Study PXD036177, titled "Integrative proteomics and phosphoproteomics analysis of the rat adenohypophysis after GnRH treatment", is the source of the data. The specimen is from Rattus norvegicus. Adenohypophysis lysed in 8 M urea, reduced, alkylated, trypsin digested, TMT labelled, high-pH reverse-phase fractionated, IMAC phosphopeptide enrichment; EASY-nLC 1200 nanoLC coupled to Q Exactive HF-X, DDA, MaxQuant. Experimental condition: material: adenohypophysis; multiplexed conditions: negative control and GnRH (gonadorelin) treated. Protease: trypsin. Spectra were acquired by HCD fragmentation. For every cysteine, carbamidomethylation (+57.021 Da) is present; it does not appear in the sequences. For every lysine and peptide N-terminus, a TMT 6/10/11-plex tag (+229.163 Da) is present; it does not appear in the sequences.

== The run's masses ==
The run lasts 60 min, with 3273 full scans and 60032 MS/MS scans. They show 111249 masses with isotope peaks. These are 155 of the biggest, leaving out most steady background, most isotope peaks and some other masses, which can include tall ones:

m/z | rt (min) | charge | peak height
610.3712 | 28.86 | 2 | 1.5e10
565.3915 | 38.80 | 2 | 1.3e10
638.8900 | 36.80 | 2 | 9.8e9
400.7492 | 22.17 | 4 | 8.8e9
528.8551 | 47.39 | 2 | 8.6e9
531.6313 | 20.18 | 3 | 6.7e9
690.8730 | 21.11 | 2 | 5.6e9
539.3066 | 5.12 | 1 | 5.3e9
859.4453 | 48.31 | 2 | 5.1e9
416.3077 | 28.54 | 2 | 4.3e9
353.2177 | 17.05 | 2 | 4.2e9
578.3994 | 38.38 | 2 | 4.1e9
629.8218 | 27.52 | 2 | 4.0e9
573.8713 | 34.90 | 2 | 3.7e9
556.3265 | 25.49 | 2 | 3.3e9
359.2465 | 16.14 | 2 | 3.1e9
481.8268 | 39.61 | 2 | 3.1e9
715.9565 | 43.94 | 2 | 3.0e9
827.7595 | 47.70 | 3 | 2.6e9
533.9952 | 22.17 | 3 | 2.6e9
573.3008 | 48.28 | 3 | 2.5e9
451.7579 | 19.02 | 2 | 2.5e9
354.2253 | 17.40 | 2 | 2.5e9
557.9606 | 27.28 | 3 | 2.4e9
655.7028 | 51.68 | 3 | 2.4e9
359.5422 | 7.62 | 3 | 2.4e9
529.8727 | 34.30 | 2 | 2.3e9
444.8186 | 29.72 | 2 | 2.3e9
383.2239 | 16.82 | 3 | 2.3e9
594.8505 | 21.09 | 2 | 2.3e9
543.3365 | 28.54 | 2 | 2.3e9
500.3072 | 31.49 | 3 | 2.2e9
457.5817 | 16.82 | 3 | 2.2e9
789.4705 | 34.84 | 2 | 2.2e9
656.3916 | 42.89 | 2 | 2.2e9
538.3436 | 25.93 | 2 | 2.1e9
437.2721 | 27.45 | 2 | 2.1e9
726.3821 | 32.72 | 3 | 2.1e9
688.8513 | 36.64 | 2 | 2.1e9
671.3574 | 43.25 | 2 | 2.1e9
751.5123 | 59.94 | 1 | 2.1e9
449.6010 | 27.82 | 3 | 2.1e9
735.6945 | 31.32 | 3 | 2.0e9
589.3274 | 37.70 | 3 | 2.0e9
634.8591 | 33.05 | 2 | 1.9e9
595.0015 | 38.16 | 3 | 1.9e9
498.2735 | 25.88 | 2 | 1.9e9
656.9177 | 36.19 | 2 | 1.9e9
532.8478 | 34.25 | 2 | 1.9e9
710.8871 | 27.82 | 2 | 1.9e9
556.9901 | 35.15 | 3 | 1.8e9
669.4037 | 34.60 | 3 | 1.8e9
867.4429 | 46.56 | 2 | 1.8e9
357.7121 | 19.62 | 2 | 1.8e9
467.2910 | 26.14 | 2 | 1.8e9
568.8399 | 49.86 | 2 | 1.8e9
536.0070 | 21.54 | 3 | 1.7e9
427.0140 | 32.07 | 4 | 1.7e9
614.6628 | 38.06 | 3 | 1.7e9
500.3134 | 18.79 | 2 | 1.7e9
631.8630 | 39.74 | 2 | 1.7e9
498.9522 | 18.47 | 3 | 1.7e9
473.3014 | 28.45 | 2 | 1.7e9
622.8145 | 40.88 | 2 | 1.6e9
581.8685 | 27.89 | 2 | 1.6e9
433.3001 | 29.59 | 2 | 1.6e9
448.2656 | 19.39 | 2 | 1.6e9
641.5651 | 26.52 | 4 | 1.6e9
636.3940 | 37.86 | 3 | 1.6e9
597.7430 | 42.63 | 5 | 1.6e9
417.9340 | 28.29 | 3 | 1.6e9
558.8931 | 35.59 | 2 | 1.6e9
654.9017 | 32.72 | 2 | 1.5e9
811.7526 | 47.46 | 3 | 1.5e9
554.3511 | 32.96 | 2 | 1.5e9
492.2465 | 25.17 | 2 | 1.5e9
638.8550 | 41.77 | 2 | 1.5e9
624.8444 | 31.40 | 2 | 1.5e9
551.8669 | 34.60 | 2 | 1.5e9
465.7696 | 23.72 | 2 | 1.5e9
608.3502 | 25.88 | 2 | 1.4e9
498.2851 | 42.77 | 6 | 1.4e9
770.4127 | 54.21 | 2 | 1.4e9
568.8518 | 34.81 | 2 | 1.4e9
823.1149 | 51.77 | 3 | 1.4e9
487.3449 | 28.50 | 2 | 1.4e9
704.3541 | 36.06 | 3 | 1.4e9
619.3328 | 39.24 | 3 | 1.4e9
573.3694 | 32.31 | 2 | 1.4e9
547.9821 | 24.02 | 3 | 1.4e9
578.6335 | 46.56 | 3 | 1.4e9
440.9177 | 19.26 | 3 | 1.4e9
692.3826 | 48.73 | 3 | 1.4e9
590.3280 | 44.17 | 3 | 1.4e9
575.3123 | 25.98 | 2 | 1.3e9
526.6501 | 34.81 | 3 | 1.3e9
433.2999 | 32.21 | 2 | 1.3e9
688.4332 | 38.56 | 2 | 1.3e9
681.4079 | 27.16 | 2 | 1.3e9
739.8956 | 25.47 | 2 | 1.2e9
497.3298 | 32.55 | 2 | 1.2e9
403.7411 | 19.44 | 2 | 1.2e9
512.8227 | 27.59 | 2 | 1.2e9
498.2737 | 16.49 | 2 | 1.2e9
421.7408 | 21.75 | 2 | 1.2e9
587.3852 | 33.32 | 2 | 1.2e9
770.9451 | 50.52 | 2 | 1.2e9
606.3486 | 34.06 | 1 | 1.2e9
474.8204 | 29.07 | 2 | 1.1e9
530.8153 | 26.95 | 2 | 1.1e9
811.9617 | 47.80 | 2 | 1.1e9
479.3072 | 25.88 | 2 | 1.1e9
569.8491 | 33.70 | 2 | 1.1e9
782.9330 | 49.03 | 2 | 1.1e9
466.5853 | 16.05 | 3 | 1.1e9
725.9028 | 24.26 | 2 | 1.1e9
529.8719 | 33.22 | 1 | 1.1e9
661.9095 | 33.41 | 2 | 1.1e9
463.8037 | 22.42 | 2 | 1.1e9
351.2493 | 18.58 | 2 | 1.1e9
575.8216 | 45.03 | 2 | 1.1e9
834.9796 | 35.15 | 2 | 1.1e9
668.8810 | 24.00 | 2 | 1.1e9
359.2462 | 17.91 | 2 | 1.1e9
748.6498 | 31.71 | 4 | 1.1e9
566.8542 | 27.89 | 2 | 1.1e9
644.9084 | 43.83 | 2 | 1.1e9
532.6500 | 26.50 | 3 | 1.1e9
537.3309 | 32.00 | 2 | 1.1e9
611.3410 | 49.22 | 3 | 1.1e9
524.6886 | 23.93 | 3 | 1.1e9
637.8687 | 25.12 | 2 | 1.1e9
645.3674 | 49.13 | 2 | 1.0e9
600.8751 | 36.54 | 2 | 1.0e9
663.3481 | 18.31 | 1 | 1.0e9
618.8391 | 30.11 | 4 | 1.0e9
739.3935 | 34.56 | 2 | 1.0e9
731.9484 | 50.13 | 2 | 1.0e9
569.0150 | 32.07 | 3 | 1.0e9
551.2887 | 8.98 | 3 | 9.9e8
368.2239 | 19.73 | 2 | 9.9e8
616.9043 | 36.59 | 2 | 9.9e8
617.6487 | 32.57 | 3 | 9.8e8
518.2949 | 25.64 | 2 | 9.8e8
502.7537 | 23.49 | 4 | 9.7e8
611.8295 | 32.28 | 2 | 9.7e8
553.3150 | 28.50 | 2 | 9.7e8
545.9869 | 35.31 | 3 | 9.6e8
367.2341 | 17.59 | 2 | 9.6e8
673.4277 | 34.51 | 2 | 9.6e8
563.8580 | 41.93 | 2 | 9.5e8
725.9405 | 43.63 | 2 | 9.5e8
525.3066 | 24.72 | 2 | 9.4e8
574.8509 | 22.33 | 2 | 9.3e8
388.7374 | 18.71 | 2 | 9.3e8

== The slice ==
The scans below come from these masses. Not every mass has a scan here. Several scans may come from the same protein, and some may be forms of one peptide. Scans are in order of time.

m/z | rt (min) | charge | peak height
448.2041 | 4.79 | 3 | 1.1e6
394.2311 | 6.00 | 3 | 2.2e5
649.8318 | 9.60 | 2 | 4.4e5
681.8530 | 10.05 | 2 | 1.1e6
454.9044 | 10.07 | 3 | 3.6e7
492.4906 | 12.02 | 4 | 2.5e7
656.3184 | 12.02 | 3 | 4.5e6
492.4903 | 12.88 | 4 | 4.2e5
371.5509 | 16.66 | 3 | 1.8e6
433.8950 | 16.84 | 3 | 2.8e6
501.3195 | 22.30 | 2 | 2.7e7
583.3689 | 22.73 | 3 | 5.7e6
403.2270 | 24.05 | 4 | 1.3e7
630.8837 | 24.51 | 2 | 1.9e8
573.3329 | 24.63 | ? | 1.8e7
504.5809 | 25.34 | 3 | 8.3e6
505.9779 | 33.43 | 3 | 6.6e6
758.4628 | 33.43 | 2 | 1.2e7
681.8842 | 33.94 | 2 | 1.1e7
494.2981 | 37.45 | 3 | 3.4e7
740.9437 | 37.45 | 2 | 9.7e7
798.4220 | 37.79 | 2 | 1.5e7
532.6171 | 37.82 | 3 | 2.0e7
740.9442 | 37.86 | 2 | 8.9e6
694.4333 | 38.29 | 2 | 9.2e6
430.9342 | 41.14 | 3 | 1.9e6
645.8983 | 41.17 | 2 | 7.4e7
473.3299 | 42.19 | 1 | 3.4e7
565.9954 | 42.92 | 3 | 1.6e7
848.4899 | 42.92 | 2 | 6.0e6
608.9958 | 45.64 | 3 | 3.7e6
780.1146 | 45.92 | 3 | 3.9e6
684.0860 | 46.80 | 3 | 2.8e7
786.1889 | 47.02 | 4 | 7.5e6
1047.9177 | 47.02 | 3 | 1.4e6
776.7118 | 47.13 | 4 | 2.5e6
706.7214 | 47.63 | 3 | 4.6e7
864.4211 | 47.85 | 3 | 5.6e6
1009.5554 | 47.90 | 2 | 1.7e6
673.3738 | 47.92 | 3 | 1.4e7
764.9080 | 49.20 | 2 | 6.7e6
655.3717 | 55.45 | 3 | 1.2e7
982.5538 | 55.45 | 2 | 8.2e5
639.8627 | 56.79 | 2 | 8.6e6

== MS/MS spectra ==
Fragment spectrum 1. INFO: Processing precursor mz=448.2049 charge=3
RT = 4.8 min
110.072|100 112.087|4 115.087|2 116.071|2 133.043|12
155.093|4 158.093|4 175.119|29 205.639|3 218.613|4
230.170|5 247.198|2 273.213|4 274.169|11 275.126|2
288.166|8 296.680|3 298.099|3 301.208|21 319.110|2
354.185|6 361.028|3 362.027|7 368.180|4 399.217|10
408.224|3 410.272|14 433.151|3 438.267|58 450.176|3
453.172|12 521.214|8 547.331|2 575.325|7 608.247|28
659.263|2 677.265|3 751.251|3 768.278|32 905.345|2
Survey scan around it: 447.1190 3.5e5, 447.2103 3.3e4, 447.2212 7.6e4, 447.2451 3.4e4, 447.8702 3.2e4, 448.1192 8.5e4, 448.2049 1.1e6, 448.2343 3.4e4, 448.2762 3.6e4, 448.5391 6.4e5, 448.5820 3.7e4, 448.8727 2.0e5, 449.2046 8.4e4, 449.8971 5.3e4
Ranking:
  AHHCSACDR [confident, 99%]
Source protein: Palmitoyltransferase (Zdhhc20, E9PT74)
Explained peaks: immonium H (110.072) | immonium R-NH3 (112.087) | immonium C(cam) (133.043) | y1-NH3 (158.093) | y1 (175.119) | tag ion (230.170) | a1 (273.213) | HH internal (275.126) | b3^2 (288.166) | HC internal (298.099) | b1 (301.208) | CSA internal (319.110) | b4^2 (368.180) | a2 (410.272) | y3-NH3 (433.151) | b2 (438.267) | y3 (450.176) | y7^2 (453.172) | y4 (521.214) | a3 (547.331) | b3 (575.325) | y5 (608.247) | y6-NH3 (751.251) | y6 (768.278) | y7 (905.345)

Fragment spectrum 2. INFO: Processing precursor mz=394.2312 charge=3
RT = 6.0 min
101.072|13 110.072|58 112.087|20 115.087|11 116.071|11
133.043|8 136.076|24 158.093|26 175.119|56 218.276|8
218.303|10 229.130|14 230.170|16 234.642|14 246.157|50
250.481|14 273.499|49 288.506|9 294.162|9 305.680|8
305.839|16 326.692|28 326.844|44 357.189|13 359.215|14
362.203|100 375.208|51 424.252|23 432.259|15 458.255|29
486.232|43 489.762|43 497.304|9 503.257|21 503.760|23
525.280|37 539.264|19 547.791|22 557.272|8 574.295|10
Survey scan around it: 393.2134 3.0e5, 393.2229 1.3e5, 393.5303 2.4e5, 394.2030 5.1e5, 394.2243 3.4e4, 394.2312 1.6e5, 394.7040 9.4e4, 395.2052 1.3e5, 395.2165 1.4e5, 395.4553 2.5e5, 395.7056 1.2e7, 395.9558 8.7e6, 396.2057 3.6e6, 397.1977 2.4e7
Ranking:
  TTPSPRHR [fairly confident, 95%]
Source protein: Potassium channel tetramerization domain containing 3 (Kctd3, D3ZNX0)
Explained peaks: immonium H (110.072) | immonium R-NH3 (112.087) | y1-NH3 (158.093) | y1 (175.119) | tag ion (230.170) | y3^2 (234.642) | y5^2 (326.692) | y6^2 (375.208) | b2 (432.259)

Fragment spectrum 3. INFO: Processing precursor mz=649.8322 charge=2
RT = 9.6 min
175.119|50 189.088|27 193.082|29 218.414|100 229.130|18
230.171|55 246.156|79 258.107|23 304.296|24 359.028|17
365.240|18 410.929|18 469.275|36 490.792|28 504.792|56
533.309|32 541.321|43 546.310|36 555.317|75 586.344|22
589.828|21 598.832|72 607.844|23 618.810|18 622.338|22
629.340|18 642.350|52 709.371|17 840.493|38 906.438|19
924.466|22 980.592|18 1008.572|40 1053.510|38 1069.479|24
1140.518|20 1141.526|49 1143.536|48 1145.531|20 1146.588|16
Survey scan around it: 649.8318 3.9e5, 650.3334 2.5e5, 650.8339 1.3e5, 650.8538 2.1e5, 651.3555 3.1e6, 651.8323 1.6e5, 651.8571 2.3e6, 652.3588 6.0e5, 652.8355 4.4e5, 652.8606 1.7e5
Ranking:
  YTQSSQEAR [confident, 99%]
Source protein: CASP8 and FADD-like apoptosis regulator (Cflar, F7FBZ4)
Explained peaks: y1 (175.119) | y2-NH3 (229.130) | tag ion (230.171) | y2 (246.156) | a1 (365.240) | b3 (622.338) | b4 (709.371) | y8 (906.438) | b6 (924.466) | b7 (1053.510)

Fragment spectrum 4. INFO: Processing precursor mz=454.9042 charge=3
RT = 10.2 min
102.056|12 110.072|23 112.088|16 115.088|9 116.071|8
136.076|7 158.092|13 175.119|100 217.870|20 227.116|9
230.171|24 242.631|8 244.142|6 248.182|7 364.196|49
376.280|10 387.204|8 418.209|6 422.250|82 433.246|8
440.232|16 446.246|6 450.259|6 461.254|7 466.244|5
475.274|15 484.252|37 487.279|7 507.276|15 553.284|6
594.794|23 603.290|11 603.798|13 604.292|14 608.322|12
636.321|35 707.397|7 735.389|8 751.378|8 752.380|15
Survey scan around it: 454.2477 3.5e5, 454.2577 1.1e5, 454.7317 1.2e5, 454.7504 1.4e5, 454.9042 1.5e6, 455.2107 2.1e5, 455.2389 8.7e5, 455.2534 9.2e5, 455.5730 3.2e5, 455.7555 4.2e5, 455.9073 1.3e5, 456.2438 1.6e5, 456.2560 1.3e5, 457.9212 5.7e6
Ranking:
  GYGESRPPDR [confident, 99%]
Source protein: Biphenyl hydrolase-like (Serine hydrolase) (Bphl, Q3B8N9)
Explained peaks: immonium E (102.056) | immonium R-NH3 (112.088) | immonium Y (136.076) | y1-NH3 (158.092) | y1 (175.119) | tag ion (230.171) | y4^2 (242.631) | SR internal (244.142) | y6^2 (364.196) | y3 (387.204) | b6^2 (440.232) | b2 (450.259) | y4-H2O (466.244) | y4 (484.252) | b3 (507.276) | b9^2 (594.794) | a4 (608.322) | b4 (636.321)

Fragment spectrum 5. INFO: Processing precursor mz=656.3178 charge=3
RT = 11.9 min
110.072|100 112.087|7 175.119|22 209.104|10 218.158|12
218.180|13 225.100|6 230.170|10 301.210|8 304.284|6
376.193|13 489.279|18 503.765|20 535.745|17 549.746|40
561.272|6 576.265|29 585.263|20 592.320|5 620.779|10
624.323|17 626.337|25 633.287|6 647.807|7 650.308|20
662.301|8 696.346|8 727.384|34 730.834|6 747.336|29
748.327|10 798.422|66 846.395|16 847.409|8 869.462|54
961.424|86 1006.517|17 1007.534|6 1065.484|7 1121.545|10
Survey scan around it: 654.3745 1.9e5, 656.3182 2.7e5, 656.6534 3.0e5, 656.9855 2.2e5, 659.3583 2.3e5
Ranking:
  ACDGNVDHAATHISNR [confident, 99%]
Source protein: Negative regulator of ubiquitin-like proteins 1 (Nub1, A0ABK0LZ87)
Explained peaks: immonium H (110.072) | immonium R-NH3 (112.087) | y1 (175.119) | HA internal (209.104) | tag ion (230.170) | b1 (301.210) | y3 (376.193) | y4 (489.279) | y9^2 (503.765) | b8^2 (549.746) | y10^2 (561.272) | b3 (576.265) | b9^2 (585.263) | b10^2 (620.779) | y5 (626.337) | b4 (633.287) | p-H2O^3 (650.308) | b11-H2O^2 (662.301) | y13^2 (696.346) | y6 (727.384) | b12-H2O^2 (730.834) | b5 (747.336) | y7 (798.422) | b6 (846.395) | y8 (869.462) | b7 (961.424) | y9 (1006.517) | y10 (1121.545)

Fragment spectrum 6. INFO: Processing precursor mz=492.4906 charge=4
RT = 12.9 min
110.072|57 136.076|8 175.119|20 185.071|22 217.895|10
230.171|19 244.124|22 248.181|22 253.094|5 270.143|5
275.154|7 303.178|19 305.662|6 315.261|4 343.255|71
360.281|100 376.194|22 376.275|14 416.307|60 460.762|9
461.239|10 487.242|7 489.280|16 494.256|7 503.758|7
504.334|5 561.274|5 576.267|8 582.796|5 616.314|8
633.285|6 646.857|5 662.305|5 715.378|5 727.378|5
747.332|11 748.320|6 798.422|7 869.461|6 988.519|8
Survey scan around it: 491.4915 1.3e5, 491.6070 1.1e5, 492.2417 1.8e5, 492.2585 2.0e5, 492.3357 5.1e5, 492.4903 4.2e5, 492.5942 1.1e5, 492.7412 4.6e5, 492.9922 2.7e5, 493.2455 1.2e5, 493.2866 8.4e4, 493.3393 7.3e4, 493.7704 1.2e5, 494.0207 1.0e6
Same neutral mass as scan 5, at another charge. Recurring here: scan 5's y1, y3, y4, y6, y7, y8, y9^2 and y10^2.
Ranking:
  ACDGNVDHAATHISNR [confident, 99%]
Source protein: Negative regulator of ubiquitin-like proteins 1 (Nub1, A0ABK0LZ87)
Explained peaks: immonium H (110.072) | y1 (175.119) | tag ion (230.171) | y3 (376.194) | b2 (461.239) | y4 (489.280) | y9^2 (503.758) | y10^2 (561.274) | b3 (576.267) | b4 (633.285) | b11-H2O^2 (662.305) | y6 (727.378) | b5 (747.332) | y7 (798.422) | y8 (869.461) | y9-H2O (988.519)

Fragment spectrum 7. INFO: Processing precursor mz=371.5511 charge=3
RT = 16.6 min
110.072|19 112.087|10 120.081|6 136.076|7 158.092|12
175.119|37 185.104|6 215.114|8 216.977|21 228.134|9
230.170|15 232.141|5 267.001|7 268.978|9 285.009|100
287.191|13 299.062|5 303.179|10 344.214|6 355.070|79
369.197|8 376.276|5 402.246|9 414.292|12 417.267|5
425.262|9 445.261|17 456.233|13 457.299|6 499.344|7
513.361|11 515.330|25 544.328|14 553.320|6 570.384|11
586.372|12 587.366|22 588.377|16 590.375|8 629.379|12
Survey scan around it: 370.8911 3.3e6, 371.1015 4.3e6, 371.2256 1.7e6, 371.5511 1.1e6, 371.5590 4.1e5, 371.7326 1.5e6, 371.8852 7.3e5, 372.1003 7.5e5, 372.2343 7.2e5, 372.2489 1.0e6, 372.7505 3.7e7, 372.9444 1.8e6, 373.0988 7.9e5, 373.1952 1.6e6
Ranking:
  GLGSLSHGR [confident, 99%]
Source protein: SAM and SH3 domain containing 1 (Sash1, A0A8I5Y723)
Explained peaks: immonium H (110.072) | immonium R-NH3 (112.087) | y1-NH3 (158.092) | y1 (175.119) | y3^2 (185.104) | y2-NH3 (215.114) | tag ion (230.170) | y2 (232.141) | b1 (287.191) | y3 (369.197) | y4 (456.233) | b3 (457.299) | b4 (544.328)

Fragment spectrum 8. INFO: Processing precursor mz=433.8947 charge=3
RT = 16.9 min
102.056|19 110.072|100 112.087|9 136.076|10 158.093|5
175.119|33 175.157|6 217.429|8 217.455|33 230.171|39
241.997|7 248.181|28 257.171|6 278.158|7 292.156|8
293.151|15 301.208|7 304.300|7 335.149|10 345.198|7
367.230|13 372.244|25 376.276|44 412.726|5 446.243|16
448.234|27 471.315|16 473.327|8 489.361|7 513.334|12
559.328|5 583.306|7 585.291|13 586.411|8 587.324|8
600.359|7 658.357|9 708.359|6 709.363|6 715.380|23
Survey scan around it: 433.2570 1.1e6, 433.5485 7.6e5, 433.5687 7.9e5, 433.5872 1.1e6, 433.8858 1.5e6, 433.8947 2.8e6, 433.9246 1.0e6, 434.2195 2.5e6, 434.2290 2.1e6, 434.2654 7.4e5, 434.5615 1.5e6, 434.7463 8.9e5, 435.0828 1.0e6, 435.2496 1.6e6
Ranking:
  AAVEDHLCR [confident, 99%]
Source protein: CASP8 and FADD-like apoptosis regulator (Cflar, F7FBZ4)
Explained peaks: immonium E (102.056) | immonium H (110.072) | immonium R-NH3 (112.087) | y1-NH3 (158.093) | y1 (175.119) | tag ion (230.171) | y4^2 (293.151) | b1 (301.208) | y2 (335.149) | b2 (372.244) | y3 (448.234) | b3 (471.315) | y4 (585.291) | b4 (600.359) | b5 (715.380)

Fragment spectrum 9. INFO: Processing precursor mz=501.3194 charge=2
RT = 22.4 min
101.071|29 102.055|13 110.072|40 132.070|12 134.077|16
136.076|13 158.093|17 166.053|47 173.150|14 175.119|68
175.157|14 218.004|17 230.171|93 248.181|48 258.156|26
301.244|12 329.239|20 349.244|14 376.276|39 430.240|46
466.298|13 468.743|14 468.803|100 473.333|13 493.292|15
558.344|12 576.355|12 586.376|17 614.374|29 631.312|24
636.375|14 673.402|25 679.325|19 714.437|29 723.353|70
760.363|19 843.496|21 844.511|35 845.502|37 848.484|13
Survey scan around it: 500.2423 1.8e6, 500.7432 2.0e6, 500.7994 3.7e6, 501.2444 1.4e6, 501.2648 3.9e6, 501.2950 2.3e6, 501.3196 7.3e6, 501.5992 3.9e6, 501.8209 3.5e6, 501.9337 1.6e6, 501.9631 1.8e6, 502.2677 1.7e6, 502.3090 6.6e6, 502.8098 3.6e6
Ranking:
  VVSAQIR [tentative, 60%]
Source protein: C-1-tetrahydrofolate synthase, cytoplasmic (Mthfd1, P27653), if the peptide is right
Explained peaks: immonium Q (101.071) | y1-NH3 (158.093) | y1 (175.119) | tag ion (230.171) | a1 (301.244) | b1 (329.239) | b4 (586.376) | y6 (673.402) | b5 (714.437)
Likely co-fragmented peptide: GVDLQESNPASR, charge 3, m/z 501.27; its peaks: y4 (430.240) | b4 (614.374) | y6 (631.312) | y7 (760.363)

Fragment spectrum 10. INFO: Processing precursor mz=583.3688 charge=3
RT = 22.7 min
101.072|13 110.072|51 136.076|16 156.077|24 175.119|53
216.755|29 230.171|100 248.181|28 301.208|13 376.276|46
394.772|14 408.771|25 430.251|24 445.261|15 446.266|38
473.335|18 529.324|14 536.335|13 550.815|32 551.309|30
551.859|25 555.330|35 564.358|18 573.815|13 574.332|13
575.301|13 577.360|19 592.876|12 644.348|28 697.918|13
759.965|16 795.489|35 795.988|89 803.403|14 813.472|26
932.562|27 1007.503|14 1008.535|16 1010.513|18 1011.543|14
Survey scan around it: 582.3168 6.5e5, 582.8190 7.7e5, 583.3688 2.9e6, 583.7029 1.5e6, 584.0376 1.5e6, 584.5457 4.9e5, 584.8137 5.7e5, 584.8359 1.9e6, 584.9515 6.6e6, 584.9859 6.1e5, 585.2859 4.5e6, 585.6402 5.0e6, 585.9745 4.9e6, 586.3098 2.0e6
Ranking:
  TQKPSALSTK [fairly confident, 90%]
Source protein: SAM and SH3 domain containing 1 (Sash1, A0A8I5Y723)
Explained peaks: immonium Q (101.072) | tag ion (230.171) | y1 (376.276) | b3^2 (408.771) | b6^2 (536.335) | y3 (564.358) | p-H2O^3 (577.360) | b7^2 (592.876) | y7 (932.562)

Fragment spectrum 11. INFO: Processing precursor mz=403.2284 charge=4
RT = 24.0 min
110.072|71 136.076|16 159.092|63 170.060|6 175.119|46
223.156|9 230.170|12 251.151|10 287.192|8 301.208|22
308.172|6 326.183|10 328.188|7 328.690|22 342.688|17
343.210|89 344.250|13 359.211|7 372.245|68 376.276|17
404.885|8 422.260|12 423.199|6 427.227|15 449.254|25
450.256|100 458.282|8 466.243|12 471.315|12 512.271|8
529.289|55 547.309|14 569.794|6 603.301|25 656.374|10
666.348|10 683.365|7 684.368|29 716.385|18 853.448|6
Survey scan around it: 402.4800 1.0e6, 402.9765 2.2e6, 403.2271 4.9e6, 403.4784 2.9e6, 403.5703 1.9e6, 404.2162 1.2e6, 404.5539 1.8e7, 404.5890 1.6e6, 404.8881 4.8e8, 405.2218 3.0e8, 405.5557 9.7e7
Ranking:
  AAVN(deam)GIHLHYQR at M+1 [fairly confident, 90%]
Source protein: Biphenyl hydrolase-like (Serine hydrolase) (Bphl, Q3B8N9)
Explained peaks: immonium H (110.072) | immonium Y (136.076) | y1 (175.119) | tag ion (230.170) | b1 (301.208) | GIH internal (308.172) | a2 (344.250) | b2 (372.245) | N(deam)GIH internal (423.199) | y6^2 (427.227) | y3 (466.243) | b3 (471.315) | y9^2 (569.794) | y4 (603.301) | y5 (716.385) | y6 (853.448)

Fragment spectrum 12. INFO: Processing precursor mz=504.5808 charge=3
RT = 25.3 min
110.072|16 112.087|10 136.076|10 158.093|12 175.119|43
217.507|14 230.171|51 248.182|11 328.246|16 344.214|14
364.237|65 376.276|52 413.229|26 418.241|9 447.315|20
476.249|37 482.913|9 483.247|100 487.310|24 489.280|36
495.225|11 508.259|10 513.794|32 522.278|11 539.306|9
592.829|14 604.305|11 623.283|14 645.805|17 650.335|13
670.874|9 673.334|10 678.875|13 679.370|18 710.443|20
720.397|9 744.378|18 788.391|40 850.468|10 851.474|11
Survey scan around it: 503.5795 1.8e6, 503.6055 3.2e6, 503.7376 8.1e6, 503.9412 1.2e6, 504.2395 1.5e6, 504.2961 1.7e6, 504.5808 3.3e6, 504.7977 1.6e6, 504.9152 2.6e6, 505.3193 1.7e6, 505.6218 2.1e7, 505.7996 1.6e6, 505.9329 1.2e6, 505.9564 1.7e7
Ranking: no reliable match

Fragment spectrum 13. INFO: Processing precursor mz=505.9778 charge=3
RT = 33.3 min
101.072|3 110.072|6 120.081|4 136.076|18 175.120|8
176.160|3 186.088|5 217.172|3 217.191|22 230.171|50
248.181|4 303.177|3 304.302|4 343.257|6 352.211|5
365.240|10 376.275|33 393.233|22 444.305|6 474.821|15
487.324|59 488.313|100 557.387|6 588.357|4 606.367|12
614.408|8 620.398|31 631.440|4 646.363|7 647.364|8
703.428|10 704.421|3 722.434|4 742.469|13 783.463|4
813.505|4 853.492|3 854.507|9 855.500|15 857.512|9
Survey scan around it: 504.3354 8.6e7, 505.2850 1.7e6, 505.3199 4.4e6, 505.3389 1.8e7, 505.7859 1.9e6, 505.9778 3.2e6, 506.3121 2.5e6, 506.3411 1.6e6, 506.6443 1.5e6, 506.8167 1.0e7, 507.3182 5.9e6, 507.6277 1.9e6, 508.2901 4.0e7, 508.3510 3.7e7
Ranking:
  ITIGQAPTEK [confident, 99%]
Source protein: C-1-tetrahydrofolate synthase, cytoplasmic (Mthfd1, P27653)
Explained peaks: immonium Q (101.072) | tag ion (230.171) | b1 (343.257) | y4^2 (352.211) | y1 (376.275) | b2 (444.305) | b3 (557.387) | y3-H2O (588.357) | y3 (606.367) | b4 (614.408) | y4 (703.428) | b5 (742.469) | b6 (813.505)

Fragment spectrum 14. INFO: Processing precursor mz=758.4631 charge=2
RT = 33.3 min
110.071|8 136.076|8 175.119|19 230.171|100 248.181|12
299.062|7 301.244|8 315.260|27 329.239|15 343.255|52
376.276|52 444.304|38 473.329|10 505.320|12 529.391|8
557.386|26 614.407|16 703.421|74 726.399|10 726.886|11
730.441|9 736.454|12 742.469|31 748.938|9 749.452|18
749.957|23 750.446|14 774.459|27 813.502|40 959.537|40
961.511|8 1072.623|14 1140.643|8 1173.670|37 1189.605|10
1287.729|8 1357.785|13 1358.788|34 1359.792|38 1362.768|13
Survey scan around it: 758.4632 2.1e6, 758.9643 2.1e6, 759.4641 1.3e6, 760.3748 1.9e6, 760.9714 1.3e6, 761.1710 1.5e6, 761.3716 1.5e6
Same neutral mass as scan 13, at another charge and at about the same time. Shared peaks include scan 13's b1, b2, b3, b4, b5, b6, y1 and y4.
Ranking:
  ITIGQAPTEK [confident, 99%]
Source protein: C-1-tetrahydrofolate synthase, cytoplasmic (Mthfd1, P27653)
Explained peaks: tag ion (230.171) | a1 (315.260) | b1 (343.255) | y1 (376.276) | b2 (444.304) | y2 (505.320) | a3 (529.391) | b3 (557.386) | b4 (614.407) | y4 (703.421) | b5 (742.469) | p-H2O^2 (749.452) | p-NH3^2 (749.957) | y5 (774.459) | b6 (813.502) | y7 (959.537) | y8 (1072.623) | b9 (1140.643) | y9 (1173.670)

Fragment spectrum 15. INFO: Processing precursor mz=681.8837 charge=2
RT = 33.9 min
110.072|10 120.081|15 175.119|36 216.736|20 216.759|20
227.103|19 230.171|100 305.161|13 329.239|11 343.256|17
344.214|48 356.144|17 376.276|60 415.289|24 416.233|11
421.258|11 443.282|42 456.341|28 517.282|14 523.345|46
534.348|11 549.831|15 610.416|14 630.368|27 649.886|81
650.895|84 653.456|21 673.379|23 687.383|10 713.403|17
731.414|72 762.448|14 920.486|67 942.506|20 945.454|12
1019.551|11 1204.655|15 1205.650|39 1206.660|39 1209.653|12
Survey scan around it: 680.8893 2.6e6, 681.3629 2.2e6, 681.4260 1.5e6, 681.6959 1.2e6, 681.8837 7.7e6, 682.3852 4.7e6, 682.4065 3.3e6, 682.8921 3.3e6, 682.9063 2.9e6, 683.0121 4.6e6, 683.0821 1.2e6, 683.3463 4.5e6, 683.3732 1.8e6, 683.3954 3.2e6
Ranking:
  NVPVSSEVFR [fairly confident, 90%]
Source protein: Poly [ADP-ribose] polymerase (Parp14, F1LZ05)
Explained peaks: immonium F (120.081) | y1 (175.119) | tag ion (230.171) | y2-NH3 (305.161) | b1 (344.214) | a2 (415.289) | y3 (421.258) | b2 (443.282) | p-NH3^2 (673.379) | y8 (920.486) | b7 (942.506) | y9 (1019.551)

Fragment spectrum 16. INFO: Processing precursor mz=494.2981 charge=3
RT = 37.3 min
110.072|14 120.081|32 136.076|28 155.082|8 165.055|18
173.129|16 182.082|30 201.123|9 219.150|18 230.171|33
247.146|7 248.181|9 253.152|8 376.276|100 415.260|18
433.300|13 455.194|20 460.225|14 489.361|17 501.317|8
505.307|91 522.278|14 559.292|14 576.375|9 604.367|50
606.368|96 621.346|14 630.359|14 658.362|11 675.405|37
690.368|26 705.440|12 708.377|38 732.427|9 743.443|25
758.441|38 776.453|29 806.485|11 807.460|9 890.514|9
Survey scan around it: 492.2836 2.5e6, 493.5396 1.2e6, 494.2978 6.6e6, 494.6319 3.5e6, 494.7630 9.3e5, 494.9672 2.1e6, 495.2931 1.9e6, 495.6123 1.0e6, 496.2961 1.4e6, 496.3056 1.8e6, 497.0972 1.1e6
Ranking:
  FQVATVTEK [confident, 99%]
Source protein: Proteasome subunit beta type-4 (Psmb4, G3V8U9)
Explained peaks: immonium F (120.081) | TV-CO internal (173.129) | TV internal (201.123) | tag ion (230.171) | y1 (376.276) | a3 (576.375) | b3 (604.367) | y3 (606.368) | b4 (675.405) | y4 (705.440) | b5-H2O (758.441) | b5 (776.453) | y5 (806.485)

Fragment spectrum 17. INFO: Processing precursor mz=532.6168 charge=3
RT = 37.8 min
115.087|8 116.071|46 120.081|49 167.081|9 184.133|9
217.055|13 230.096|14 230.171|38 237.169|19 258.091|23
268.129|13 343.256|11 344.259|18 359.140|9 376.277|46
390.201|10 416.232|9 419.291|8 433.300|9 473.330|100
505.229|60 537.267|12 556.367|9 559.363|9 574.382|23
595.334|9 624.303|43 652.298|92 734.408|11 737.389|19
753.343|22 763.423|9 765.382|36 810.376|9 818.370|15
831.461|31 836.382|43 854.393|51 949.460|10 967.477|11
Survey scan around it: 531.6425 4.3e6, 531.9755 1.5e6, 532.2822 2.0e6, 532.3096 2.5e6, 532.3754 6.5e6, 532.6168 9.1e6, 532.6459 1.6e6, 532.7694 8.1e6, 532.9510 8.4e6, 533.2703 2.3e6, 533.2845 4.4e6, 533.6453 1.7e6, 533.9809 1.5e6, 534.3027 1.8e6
Ranking:
  DCFIPCTPK [confident, 98%]
Source protein: C-1-tetrahydrofolate synthase, cytoplasmic (Mthfd1, P27653)
Explained peaks: immonium F (120.081) | PC-CO internal (230.096) | tag ion (230.171) | y2^2 (237.169) | PC internal (258.091) | PCT internal (359.140) | y1 (376.277) | y5^2 (416.232) | y2 (473.330) | b2 (505.229) | y3-H2O (556.367) | y3 (574.382) | a3 (624.303) | b3 (652.298) | y4 (734.408) | a4 (737.389) | b4 (765.382) | y5 (831.461)

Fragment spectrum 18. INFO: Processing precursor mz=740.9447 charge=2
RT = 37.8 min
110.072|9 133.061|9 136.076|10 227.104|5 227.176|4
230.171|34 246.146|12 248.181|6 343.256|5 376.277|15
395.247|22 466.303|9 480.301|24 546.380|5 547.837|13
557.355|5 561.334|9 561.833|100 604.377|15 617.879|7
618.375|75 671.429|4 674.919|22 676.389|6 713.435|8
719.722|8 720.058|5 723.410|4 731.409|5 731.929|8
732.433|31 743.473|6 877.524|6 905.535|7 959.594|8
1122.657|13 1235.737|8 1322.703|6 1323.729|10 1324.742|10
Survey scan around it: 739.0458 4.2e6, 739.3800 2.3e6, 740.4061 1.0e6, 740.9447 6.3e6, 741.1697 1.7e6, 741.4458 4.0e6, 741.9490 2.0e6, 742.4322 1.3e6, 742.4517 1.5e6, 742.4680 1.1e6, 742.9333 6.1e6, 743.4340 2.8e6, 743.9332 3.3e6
Ranking:
  FQVATVTEK [fairly confident, 90%]
Source protein: Proteasome subunit beta type-4 (Psmb4, G3V8U9)
Explained peaks: tag ion (230.171) | y1 (376.277) | b3 (604.377) | p-H2O^2 (731.929) | p-NH3^2 (732.433) | y6 (877.524)

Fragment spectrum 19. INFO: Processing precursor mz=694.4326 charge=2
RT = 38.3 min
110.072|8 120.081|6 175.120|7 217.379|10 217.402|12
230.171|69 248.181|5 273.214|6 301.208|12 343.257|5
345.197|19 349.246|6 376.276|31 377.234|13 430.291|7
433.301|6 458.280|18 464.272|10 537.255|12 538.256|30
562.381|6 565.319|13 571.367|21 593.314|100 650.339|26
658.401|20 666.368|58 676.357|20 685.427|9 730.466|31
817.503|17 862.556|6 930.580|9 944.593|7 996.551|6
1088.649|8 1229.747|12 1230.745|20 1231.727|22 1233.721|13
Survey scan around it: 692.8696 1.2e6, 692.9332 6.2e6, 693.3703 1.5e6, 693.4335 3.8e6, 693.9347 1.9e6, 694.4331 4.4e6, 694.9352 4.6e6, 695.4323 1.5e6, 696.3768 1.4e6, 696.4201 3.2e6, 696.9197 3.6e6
Ranking:
  DILSPASVK [confident, 99%]
Source protein: Poly [ADP-ribose] polymerase (Parp14, F1LZ05)
Explained peaks: tag ion (230.171) | b1 (345.197) | y1 (376.276) | a2 (430.291) | b2 (458.280) | y3 (562.381) | b3 (571.367) | b4 (658.401) | p-H2O^2 (685.427) | y5 (730.466) | y6 (817.503) | y7 (930.580)

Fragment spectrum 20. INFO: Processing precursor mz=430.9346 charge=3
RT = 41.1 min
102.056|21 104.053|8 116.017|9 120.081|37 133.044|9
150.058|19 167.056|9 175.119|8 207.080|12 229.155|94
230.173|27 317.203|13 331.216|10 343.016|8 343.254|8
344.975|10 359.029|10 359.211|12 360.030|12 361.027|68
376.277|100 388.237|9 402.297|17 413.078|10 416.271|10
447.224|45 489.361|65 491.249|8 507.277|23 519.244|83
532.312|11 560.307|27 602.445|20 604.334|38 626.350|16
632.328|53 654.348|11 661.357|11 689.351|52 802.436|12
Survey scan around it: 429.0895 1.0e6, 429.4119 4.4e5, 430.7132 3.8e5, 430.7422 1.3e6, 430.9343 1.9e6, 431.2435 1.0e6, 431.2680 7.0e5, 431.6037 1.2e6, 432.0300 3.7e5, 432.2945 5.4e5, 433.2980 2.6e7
Ranking:
  GCLELIK [confident, 99%]
Source protein: C-1-tetrahydrofolate synthase, cytoplasmic (Mthfd1, P27653)
Explained peaks: immonium E (102.056) | immonium C(cam) (133.044) | y1 (376.277) | b2 (447.224) | y2 (489.361) | a3 (532.312) | b3 (560.307) | y3 (602.445) | a4 (661.357) | b4 (689.351) | b5 (802.436)

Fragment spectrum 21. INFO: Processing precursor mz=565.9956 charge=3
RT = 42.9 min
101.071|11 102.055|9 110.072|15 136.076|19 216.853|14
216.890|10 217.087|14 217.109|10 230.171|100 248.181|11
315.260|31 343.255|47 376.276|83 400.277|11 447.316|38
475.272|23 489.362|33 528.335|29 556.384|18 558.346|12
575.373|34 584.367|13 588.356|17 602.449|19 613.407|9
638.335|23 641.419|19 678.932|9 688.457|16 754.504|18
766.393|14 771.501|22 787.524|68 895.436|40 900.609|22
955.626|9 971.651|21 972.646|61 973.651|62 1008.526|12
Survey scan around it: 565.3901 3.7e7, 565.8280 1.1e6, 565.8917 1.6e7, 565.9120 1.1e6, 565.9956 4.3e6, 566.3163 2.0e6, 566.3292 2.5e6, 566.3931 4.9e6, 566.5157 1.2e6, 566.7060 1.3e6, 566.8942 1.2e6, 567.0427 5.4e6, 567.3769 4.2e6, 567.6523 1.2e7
Ranking:
  SSAYQELLQAK [confident, 99%]
Source protein: Regulator of G-protein signaling 7 (Rgs7, P49803)
Explained peaks: immonium Q (101.071) | immonium E (102.055) | immonium Y (136.076) | tag ion (230.171) | y1 (376.276) | y2 (447.316) | b3 (475.272) | y3-NH3 (558.346) | y3 (575.373) | b4 (638.335) | y4 (688.457) | b5 (766.393) | b6 (895.436) | b7 (1008.526)

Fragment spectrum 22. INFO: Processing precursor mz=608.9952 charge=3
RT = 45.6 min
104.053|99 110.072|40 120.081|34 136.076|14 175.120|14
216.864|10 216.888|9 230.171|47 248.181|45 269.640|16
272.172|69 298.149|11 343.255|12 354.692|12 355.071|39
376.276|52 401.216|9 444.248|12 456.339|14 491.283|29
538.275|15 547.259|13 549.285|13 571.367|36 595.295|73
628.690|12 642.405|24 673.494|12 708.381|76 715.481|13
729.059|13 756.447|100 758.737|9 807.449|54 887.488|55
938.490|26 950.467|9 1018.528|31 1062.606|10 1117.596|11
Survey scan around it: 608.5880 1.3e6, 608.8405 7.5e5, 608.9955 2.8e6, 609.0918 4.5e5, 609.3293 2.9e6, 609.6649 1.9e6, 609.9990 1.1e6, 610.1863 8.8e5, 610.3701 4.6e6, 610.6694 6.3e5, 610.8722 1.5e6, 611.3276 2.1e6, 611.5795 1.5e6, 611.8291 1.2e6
Ranking:
  LIN(deam)ANMMVLGHEPR [confident, 99%]
Source protein: Proteasome (Prosome, macropain) 26S subunit, non-ATPase, 14 (Psmd14, A0A0G2JZJ1)
Explained peaks: immonium M (104.053) | immonium H (110.072) | y1 (175.120) | tag ion (230.171) | y4^2 (269.640) | y2 (272.172) | y5^2 (298.149) | b1 (343.255) | y6^2 (354.692) | y3 (401.216) | b2 (456.339) | y4 (538.275) | b3 (571.367) | y5 (595.295) | b4 (642.405) | y6 (708.381) | b5 (756.447) | y7 (807.449) | b6 (887.488) | y8 (938.490) | b7 (1018.528) | b8 (1117.596)

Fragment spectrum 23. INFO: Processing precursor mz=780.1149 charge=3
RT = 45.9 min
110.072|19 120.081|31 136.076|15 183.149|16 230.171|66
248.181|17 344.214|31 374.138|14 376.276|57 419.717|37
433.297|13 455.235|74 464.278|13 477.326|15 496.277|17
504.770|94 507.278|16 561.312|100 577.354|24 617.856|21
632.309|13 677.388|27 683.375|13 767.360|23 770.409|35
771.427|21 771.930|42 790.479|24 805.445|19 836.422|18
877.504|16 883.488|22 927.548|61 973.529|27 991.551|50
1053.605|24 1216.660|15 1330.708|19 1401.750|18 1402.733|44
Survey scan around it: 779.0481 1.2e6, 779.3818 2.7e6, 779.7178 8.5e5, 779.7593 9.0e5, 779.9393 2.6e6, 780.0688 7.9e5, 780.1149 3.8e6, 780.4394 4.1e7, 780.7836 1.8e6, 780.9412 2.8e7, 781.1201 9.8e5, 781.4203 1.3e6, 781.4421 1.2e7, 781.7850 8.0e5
Ranking:
  VGEGEHAVLLLPGM(ox)LGSGK [confident, 99%]
Source protein: Biphenyl hydrolase-like (Serine hydrolase) (Bphl, Q3B8N9)
Explained peaks: immonium H (110.072) | tag ion (230.171) | y1 (376.276) | b6^2 (419.717) | y2 (433.297) | b7^2 (455.235) | y8-CH4SO^2 (464.278) | y8^2 (496.277) | b8^2 (504.770) | b9^2 (561.312) | y4 (577.354) | b10^2 (617.856) | y8-CH4SO (927.548) | y8-H2O (973.529) | y8 (991.551)
Likely co-fragmented peptide: NYGLLSCFK, charge 2, m/z 780.44; its peaks: b2 (507.278) | b4 (677.388) | y3 (683.375) | y4 (770.409) | b6 (877.504) | y5 (883.488) | y7 (1053.605) | y8 (1216.660)

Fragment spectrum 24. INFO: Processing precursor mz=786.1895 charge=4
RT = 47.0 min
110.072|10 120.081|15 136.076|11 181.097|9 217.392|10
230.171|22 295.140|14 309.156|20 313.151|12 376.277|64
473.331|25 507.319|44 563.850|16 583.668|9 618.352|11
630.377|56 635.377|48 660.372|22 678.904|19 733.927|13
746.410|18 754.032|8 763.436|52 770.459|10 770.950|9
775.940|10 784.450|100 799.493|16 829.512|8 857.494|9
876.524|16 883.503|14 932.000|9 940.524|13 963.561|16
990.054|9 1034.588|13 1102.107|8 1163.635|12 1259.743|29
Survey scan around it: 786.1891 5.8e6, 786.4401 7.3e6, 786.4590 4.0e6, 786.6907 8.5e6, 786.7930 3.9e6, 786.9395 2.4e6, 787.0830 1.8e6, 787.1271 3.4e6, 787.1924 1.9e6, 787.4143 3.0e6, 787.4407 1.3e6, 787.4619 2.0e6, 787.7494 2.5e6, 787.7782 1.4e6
Ranking:
  AKPVFEEPPNPTNVEASLQQMK [confident, 99%]
Source protein: Tropomodulin-2 (Tmod2, P70566)
Explained peaks: immonium F (120.081) | tag ion (230.171) | NPT-H2O internal (295.140) | PPN internal (309.156) | NPT internal (313.151) | y1 (376.277) | y2 (507.319) | y3-NH3 (618.352) | b7^2 (630.377) | y3 (635.377) | b8^2 (678.904) | y4-NH3 (746.410) | y4 (763.436) | b10-NH3^2 (775.940) | b10^2 (784.450) | y5 (876.524) | b12^2 (883.503) | b13^2 (940.524) | y6 (963.561) | b14^2 (990.054) | y7 (1034.588) | y8 (1163.635) | b7 (1259.743)

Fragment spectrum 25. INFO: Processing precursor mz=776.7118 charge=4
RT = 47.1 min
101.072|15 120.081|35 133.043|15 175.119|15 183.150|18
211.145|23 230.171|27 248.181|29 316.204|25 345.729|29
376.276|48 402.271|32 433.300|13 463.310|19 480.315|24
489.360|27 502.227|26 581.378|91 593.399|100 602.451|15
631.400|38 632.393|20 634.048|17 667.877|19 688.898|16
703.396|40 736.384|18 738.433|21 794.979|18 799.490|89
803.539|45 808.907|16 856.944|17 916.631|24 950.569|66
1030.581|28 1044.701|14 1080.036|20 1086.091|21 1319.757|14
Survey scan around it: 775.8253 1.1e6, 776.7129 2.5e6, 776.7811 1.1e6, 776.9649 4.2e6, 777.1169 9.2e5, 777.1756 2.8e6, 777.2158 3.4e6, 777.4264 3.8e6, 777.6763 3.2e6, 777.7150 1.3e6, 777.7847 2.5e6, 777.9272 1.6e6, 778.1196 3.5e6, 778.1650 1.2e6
Ranking:
  HLLPLIQCPTLIVHGEKDPLVPR [confident, 99%]
Source protein: Biphenyl hydrolase-like (Serine hydrolase) (Bphl, Q3B8N9)
Explained peaks: immonium Q (101.072) | immonium C(cam) (133.043) | y1 (175.119) | LP-CO internal (183.150) | LP internal (211.145) | tag ion (230.171) | b4^2 (345.729) | b5^2 (402.271) | b2 (480.315) | y5 (581.378) | b3 (593.399) | y15^3 (634.048) | y10^2 (688.898) | y11^2 (738.433) | y12^2 (794.979) | b5 (803.539) | y15^2 (950.569) | y16^2 (1030.581) | y17-NH3^2 (1086.091)

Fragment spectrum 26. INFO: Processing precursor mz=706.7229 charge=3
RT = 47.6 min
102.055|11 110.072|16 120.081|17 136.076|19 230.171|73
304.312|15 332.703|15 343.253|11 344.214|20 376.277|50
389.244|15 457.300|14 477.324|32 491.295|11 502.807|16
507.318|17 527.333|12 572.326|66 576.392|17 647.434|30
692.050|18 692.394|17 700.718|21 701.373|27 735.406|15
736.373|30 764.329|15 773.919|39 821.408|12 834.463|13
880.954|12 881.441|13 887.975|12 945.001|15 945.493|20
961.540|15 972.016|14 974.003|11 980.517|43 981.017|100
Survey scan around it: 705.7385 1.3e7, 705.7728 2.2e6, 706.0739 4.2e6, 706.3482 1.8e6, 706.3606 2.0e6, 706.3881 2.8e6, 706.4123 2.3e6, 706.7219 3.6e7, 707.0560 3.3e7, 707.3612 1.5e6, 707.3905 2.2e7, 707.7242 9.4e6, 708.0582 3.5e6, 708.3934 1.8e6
Ranking: no peptide assigned

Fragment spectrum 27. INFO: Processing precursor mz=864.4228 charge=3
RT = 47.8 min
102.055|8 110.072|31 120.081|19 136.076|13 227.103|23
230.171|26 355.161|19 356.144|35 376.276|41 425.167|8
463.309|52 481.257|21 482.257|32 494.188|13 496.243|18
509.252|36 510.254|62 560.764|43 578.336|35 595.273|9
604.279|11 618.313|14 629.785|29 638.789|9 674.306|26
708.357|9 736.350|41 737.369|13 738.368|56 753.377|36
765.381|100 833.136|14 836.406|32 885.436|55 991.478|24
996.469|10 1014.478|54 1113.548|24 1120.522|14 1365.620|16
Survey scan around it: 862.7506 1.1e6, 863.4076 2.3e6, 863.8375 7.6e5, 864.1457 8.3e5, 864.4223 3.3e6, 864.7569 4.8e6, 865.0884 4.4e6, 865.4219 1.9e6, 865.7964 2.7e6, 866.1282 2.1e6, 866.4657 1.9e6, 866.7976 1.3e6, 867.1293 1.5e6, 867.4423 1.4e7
Ranking:
  VECFPEESSALVEFCDSK [confident, 99%]
Source protein: Poly [ADP-ribose] polymerase (Parp14, F1LZ05)
Explained peaks: immonium E (102.055) | immonium F (120.081) | PE internal (227.103) | tag ion (230.171) | PEE internal (356.144) | y1 (376.276) | y2 (463.309) | y3 (578.336) | b3 (618.313) | y4 (738.368) | b4 (765.381) | y5 (885.436) | b6 (991.478) | y6-H2O (996.469) | y6 (1014.478) | y7 (1113.548) | b7 (1120.522) | b10 (1365.620)

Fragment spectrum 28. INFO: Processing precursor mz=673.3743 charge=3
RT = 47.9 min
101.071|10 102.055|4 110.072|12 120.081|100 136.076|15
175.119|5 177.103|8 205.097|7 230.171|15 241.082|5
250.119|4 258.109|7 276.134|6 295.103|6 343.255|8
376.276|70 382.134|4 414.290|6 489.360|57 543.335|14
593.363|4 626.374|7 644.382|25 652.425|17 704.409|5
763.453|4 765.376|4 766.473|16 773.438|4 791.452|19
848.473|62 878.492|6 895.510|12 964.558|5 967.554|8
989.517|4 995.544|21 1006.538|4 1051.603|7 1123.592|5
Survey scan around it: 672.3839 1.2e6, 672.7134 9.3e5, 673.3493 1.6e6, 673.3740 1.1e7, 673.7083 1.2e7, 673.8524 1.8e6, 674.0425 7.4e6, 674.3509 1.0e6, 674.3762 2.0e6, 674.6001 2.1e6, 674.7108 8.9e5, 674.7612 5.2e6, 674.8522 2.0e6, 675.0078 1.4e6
Ranking:
  IAETFGFQENYIK [confident, 99%]
Source protein: Negative regulator of ubiquitin-like proteins 1 (Nub1, A0ABK0LZ87)
Explained peaks: immonium Q (101.071) | immonium E (102.055) | immonium F (120.081) | immonium Y (136.076) | FG-CO internal (177.103) | FG internal (205.097) | tag ion (230.171) | QE internal (258.109) | FQ internal (276.134) | b1 (343.255) | y1 (376.276) | b2 (414.290) | y2 (489.360) | b3 (543.335) | b4-H2O (626.374) | b4 (644.382) | y3 (652.425) | a5 (763.453) | y4 (766.473) | b5-H2O (773.438) | b5 (791.452) | b6 (848.473) | y5-NH3 (878.492) | y5 (895.510) | b7 (995.544) | y6-NH3 (1006.538) | b8 (1123.592)

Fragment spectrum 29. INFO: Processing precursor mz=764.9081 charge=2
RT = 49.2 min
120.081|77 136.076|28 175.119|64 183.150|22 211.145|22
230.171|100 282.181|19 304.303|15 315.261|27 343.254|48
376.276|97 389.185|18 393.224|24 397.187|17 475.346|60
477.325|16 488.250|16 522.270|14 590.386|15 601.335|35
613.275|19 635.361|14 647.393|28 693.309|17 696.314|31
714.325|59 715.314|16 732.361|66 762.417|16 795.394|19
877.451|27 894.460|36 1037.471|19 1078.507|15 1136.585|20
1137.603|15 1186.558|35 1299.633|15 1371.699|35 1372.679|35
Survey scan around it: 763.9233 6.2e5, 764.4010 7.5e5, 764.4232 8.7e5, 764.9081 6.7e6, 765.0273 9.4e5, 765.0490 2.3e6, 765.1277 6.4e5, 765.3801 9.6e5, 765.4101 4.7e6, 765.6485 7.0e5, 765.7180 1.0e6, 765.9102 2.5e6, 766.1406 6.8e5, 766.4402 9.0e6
Ranking:
  LYECVLEFAR [confident, 99%]
Source protein: Mediator of RNA polymerase II transcription subunit 14 (Med14, D4A020)
Explained peaks: immonium F (120.081) | immonium Y (136.076) | y1 (175.119) | tag ion (230.171) | a1 (315.261) | b1 (343.254) | y3 (393.224) | y4 (522.270) | b3 (635.361) | b4 (795.394) | b5 (894.460) | b7 (1136.585) | y9 (1186.558)

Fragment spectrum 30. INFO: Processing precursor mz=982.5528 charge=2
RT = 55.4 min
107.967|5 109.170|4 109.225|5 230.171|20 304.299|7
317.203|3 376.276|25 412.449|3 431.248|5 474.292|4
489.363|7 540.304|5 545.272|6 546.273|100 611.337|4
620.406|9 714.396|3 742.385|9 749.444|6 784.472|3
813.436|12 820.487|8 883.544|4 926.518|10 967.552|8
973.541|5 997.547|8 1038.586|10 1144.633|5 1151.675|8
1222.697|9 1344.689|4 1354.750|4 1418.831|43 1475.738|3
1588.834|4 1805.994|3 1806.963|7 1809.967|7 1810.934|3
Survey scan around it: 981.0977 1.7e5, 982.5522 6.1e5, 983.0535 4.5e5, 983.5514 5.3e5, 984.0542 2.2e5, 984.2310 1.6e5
Ranking:
  SNDPVALAFAEMLK [confident, 99%]
Source protein: Tropomodulin-2 (Tmod2, P70566)
Explained peaks: tag ion (230.171) | b1 (317.203) | y1 (376.276) | b2 (431.248) | y2 (489.363) | b3 (546.273) | y3 (620.406) | a5 (714.396) | b5 (742.385) | y4 (749.444) | b6 (813.436) | y5 (820.487) | b7 (926.518) | y6 (967.552) | p-H2O^2 (973.541) | b8 (997.547) | y7 (1038.586) | b9 (1144.633) | y8 (1151.675) | y9 (1222.697) | b11 (1344.689) | y11 (1418.831) | b12 (1475.738) | b13 (1588.834)

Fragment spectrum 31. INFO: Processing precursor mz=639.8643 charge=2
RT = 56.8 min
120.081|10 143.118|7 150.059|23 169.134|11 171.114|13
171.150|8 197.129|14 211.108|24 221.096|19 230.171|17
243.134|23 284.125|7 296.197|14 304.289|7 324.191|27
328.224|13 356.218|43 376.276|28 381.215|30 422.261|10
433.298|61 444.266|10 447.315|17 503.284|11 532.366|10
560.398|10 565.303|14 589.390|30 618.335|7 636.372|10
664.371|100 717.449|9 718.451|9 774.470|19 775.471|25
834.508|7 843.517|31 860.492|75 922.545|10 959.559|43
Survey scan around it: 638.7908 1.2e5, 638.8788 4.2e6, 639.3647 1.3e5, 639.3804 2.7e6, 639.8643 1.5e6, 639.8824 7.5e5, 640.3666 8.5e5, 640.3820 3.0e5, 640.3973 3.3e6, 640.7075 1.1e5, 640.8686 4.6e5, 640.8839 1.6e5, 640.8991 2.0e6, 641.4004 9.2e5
Ranking:
  MFGVPVVVAM [confident, 99%]
Source protein: C-1-tetrahydrofolate synthase, cytoplasmic (Mthfd1, P27653)
Explained peaks: immonium F (120.081) | y1 (150.059) | y2 (221.096) | tag ion (230.171) | VPV internal (296.197) | b3 (565.303) | a4 (636.372) | b4 (664.371) | b6 (860.492) | b7 (959.559)

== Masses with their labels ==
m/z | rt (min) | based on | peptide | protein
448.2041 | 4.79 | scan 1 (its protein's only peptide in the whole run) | AHHCSACDR | Zdhhc20 (rests on one peptide)
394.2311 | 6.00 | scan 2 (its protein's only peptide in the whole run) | TTPSPRHR | Kctd3 (rests on one peptide)
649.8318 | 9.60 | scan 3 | YTQSSQEAR | Cflar
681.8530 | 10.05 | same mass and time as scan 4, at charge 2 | GYGESRPPDR | Bphl
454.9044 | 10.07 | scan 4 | GYGESRPPDR | Bphl
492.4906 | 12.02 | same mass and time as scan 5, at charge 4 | ACDGNVDHAATHISNR | Nub1
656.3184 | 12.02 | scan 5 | ACDGNVDHAATHISNR | Nub1
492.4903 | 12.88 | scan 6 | ACDGNVDHAATHISNR | Nub1
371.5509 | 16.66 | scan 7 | GLGSLSHGR | Sash1
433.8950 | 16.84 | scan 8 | AAVEDHLCR | Cflar
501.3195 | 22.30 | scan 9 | VVSAQIR (uncertain) | Mthfd1, if the peptide is right
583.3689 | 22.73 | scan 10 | TQKPSALSTK | Sash1
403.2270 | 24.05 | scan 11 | AAVN(deam)GIHLHYQR at M+1 | Bphl
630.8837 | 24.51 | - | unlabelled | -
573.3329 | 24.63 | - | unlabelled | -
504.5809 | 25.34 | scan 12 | unlabelled | -
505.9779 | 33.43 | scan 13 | ITIGQAPTEK | Mthfd1
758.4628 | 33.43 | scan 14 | ITIGQAPTEK | Mthfd1
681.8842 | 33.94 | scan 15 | NVPVSSEVFR | Parp14
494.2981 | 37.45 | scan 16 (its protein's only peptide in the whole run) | FQVATVTEK | Psmb4 (rests on one peptide)
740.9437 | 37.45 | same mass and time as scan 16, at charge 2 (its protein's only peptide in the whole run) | FQVATVTEK | Psmb4 (rests on one peptide)
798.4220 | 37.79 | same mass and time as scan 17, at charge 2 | DCFIPCTPK | Mthfd1
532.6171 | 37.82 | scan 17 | DCFIPCTPK | Mthfd1
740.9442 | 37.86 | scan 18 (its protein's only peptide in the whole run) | FQVATVTEK | Psmb4 (rests on one peptide)
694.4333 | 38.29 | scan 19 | DILSPASVK | Parp14
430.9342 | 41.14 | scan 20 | GCLELIK | Mthfd1
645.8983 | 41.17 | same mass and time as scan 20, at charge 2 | GCLELIK | Mthfd1
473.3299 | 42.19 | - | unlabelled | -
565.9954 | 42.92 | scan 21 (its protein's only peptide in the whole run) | SSAYQELLQAK | Rgs7 (rests on one peptide)
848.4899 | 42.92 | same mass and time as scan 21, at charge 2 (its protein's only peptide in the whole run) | SSAYQELLQAK | Rgs7 (rests on one peptide)
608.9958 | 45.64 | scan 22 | LIN(deam)ANMMVLGHEPR | Psmd14
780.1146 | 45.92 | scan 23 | VGEGEHAVLLLPGM(ox)LGSGK | Bphl
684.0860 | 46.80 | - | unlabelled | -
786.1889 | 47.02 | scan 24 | AKPVFEEPPNPTNVEASLQQMK | Tmod2
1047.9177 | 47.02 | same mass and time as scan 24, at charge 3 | AKPVFEEPPNPTNVEASLQQMK | Tmod2
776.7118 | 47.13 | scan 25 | HLLPLIQCPTLIVHGEKDPLVPR | Bphl
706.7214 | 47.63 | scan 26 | unlabelled | -
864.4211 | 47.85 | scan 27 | VECFPEESSALVEFCDSK | Parp14
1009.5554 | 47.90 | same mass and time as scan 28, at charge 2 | IAETFGFQENYIK | Nub1
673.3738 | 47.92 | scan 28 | IAETFGFQENYIK | Nub1
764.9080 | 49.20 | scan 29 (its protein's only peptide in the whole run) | LYECVLEFAR | Med14 (rests on one peptide)
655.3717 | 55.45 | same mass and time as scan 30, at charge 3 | SNDPVALAFAEMLK | Tmod2
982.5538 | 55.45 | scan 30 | SNDPVALAFAEMLK | Tmod2
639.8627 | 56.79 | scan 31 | MFGVPVVVAM | Mthfd1

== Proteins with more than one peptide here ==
- Scans 3 and 8: 2 peptides of CASP8 and FADD-like apoptosis regulator (Cflar, F7FBZ4). These scans cover residues 82-90 and 176-184 of its 480 residues.
- Scans 4, 11, 23 and 25: 4 peptides of Biphenyl hydrolase-like (Serine hydrolase) (Bphl, Q3B8N9). These scans cover residues 44-74, 98-107 and 227-249 of its 291 residues.
- Scans 5, 6 and 28: 2 peptides of Negative regulator of ubiquitin-like proteins 1 (Nub1, A0ABK0LZ87). These scans cover residues 124-136 and 405-420 of its 621 residues.
- Scans 7 and 10: 2 peptides of SAM and SH3 domain containing 1 (Sash1, A0A8I5Y723). These scans cover residues 383-391 and 726-735 of its 1225 residues.
- Scans 13, 14, 17, 20 and 31: 4 peptides of C-1-tetrahydrofolate synthase, cytoplasmic (Mthfd1, P27653). These scans cover residues 142-157, 544-553 and 747-756 of its 935 residues. Scan 9 may belong here too.
- Scans 15, 19 and 27: 3 peptides of Poly [ADP-ribose] polymerase (Parp14, F1LZ05). These scans cover residues 257-274, 528-537 and 971-979 of its 1787 residues.
- Scans 24 and 30: 2 peptides of Tropomodulin-2 (Tmod2, P70566). These scans cover residues 172-193 and 238-251 of its 351 residues.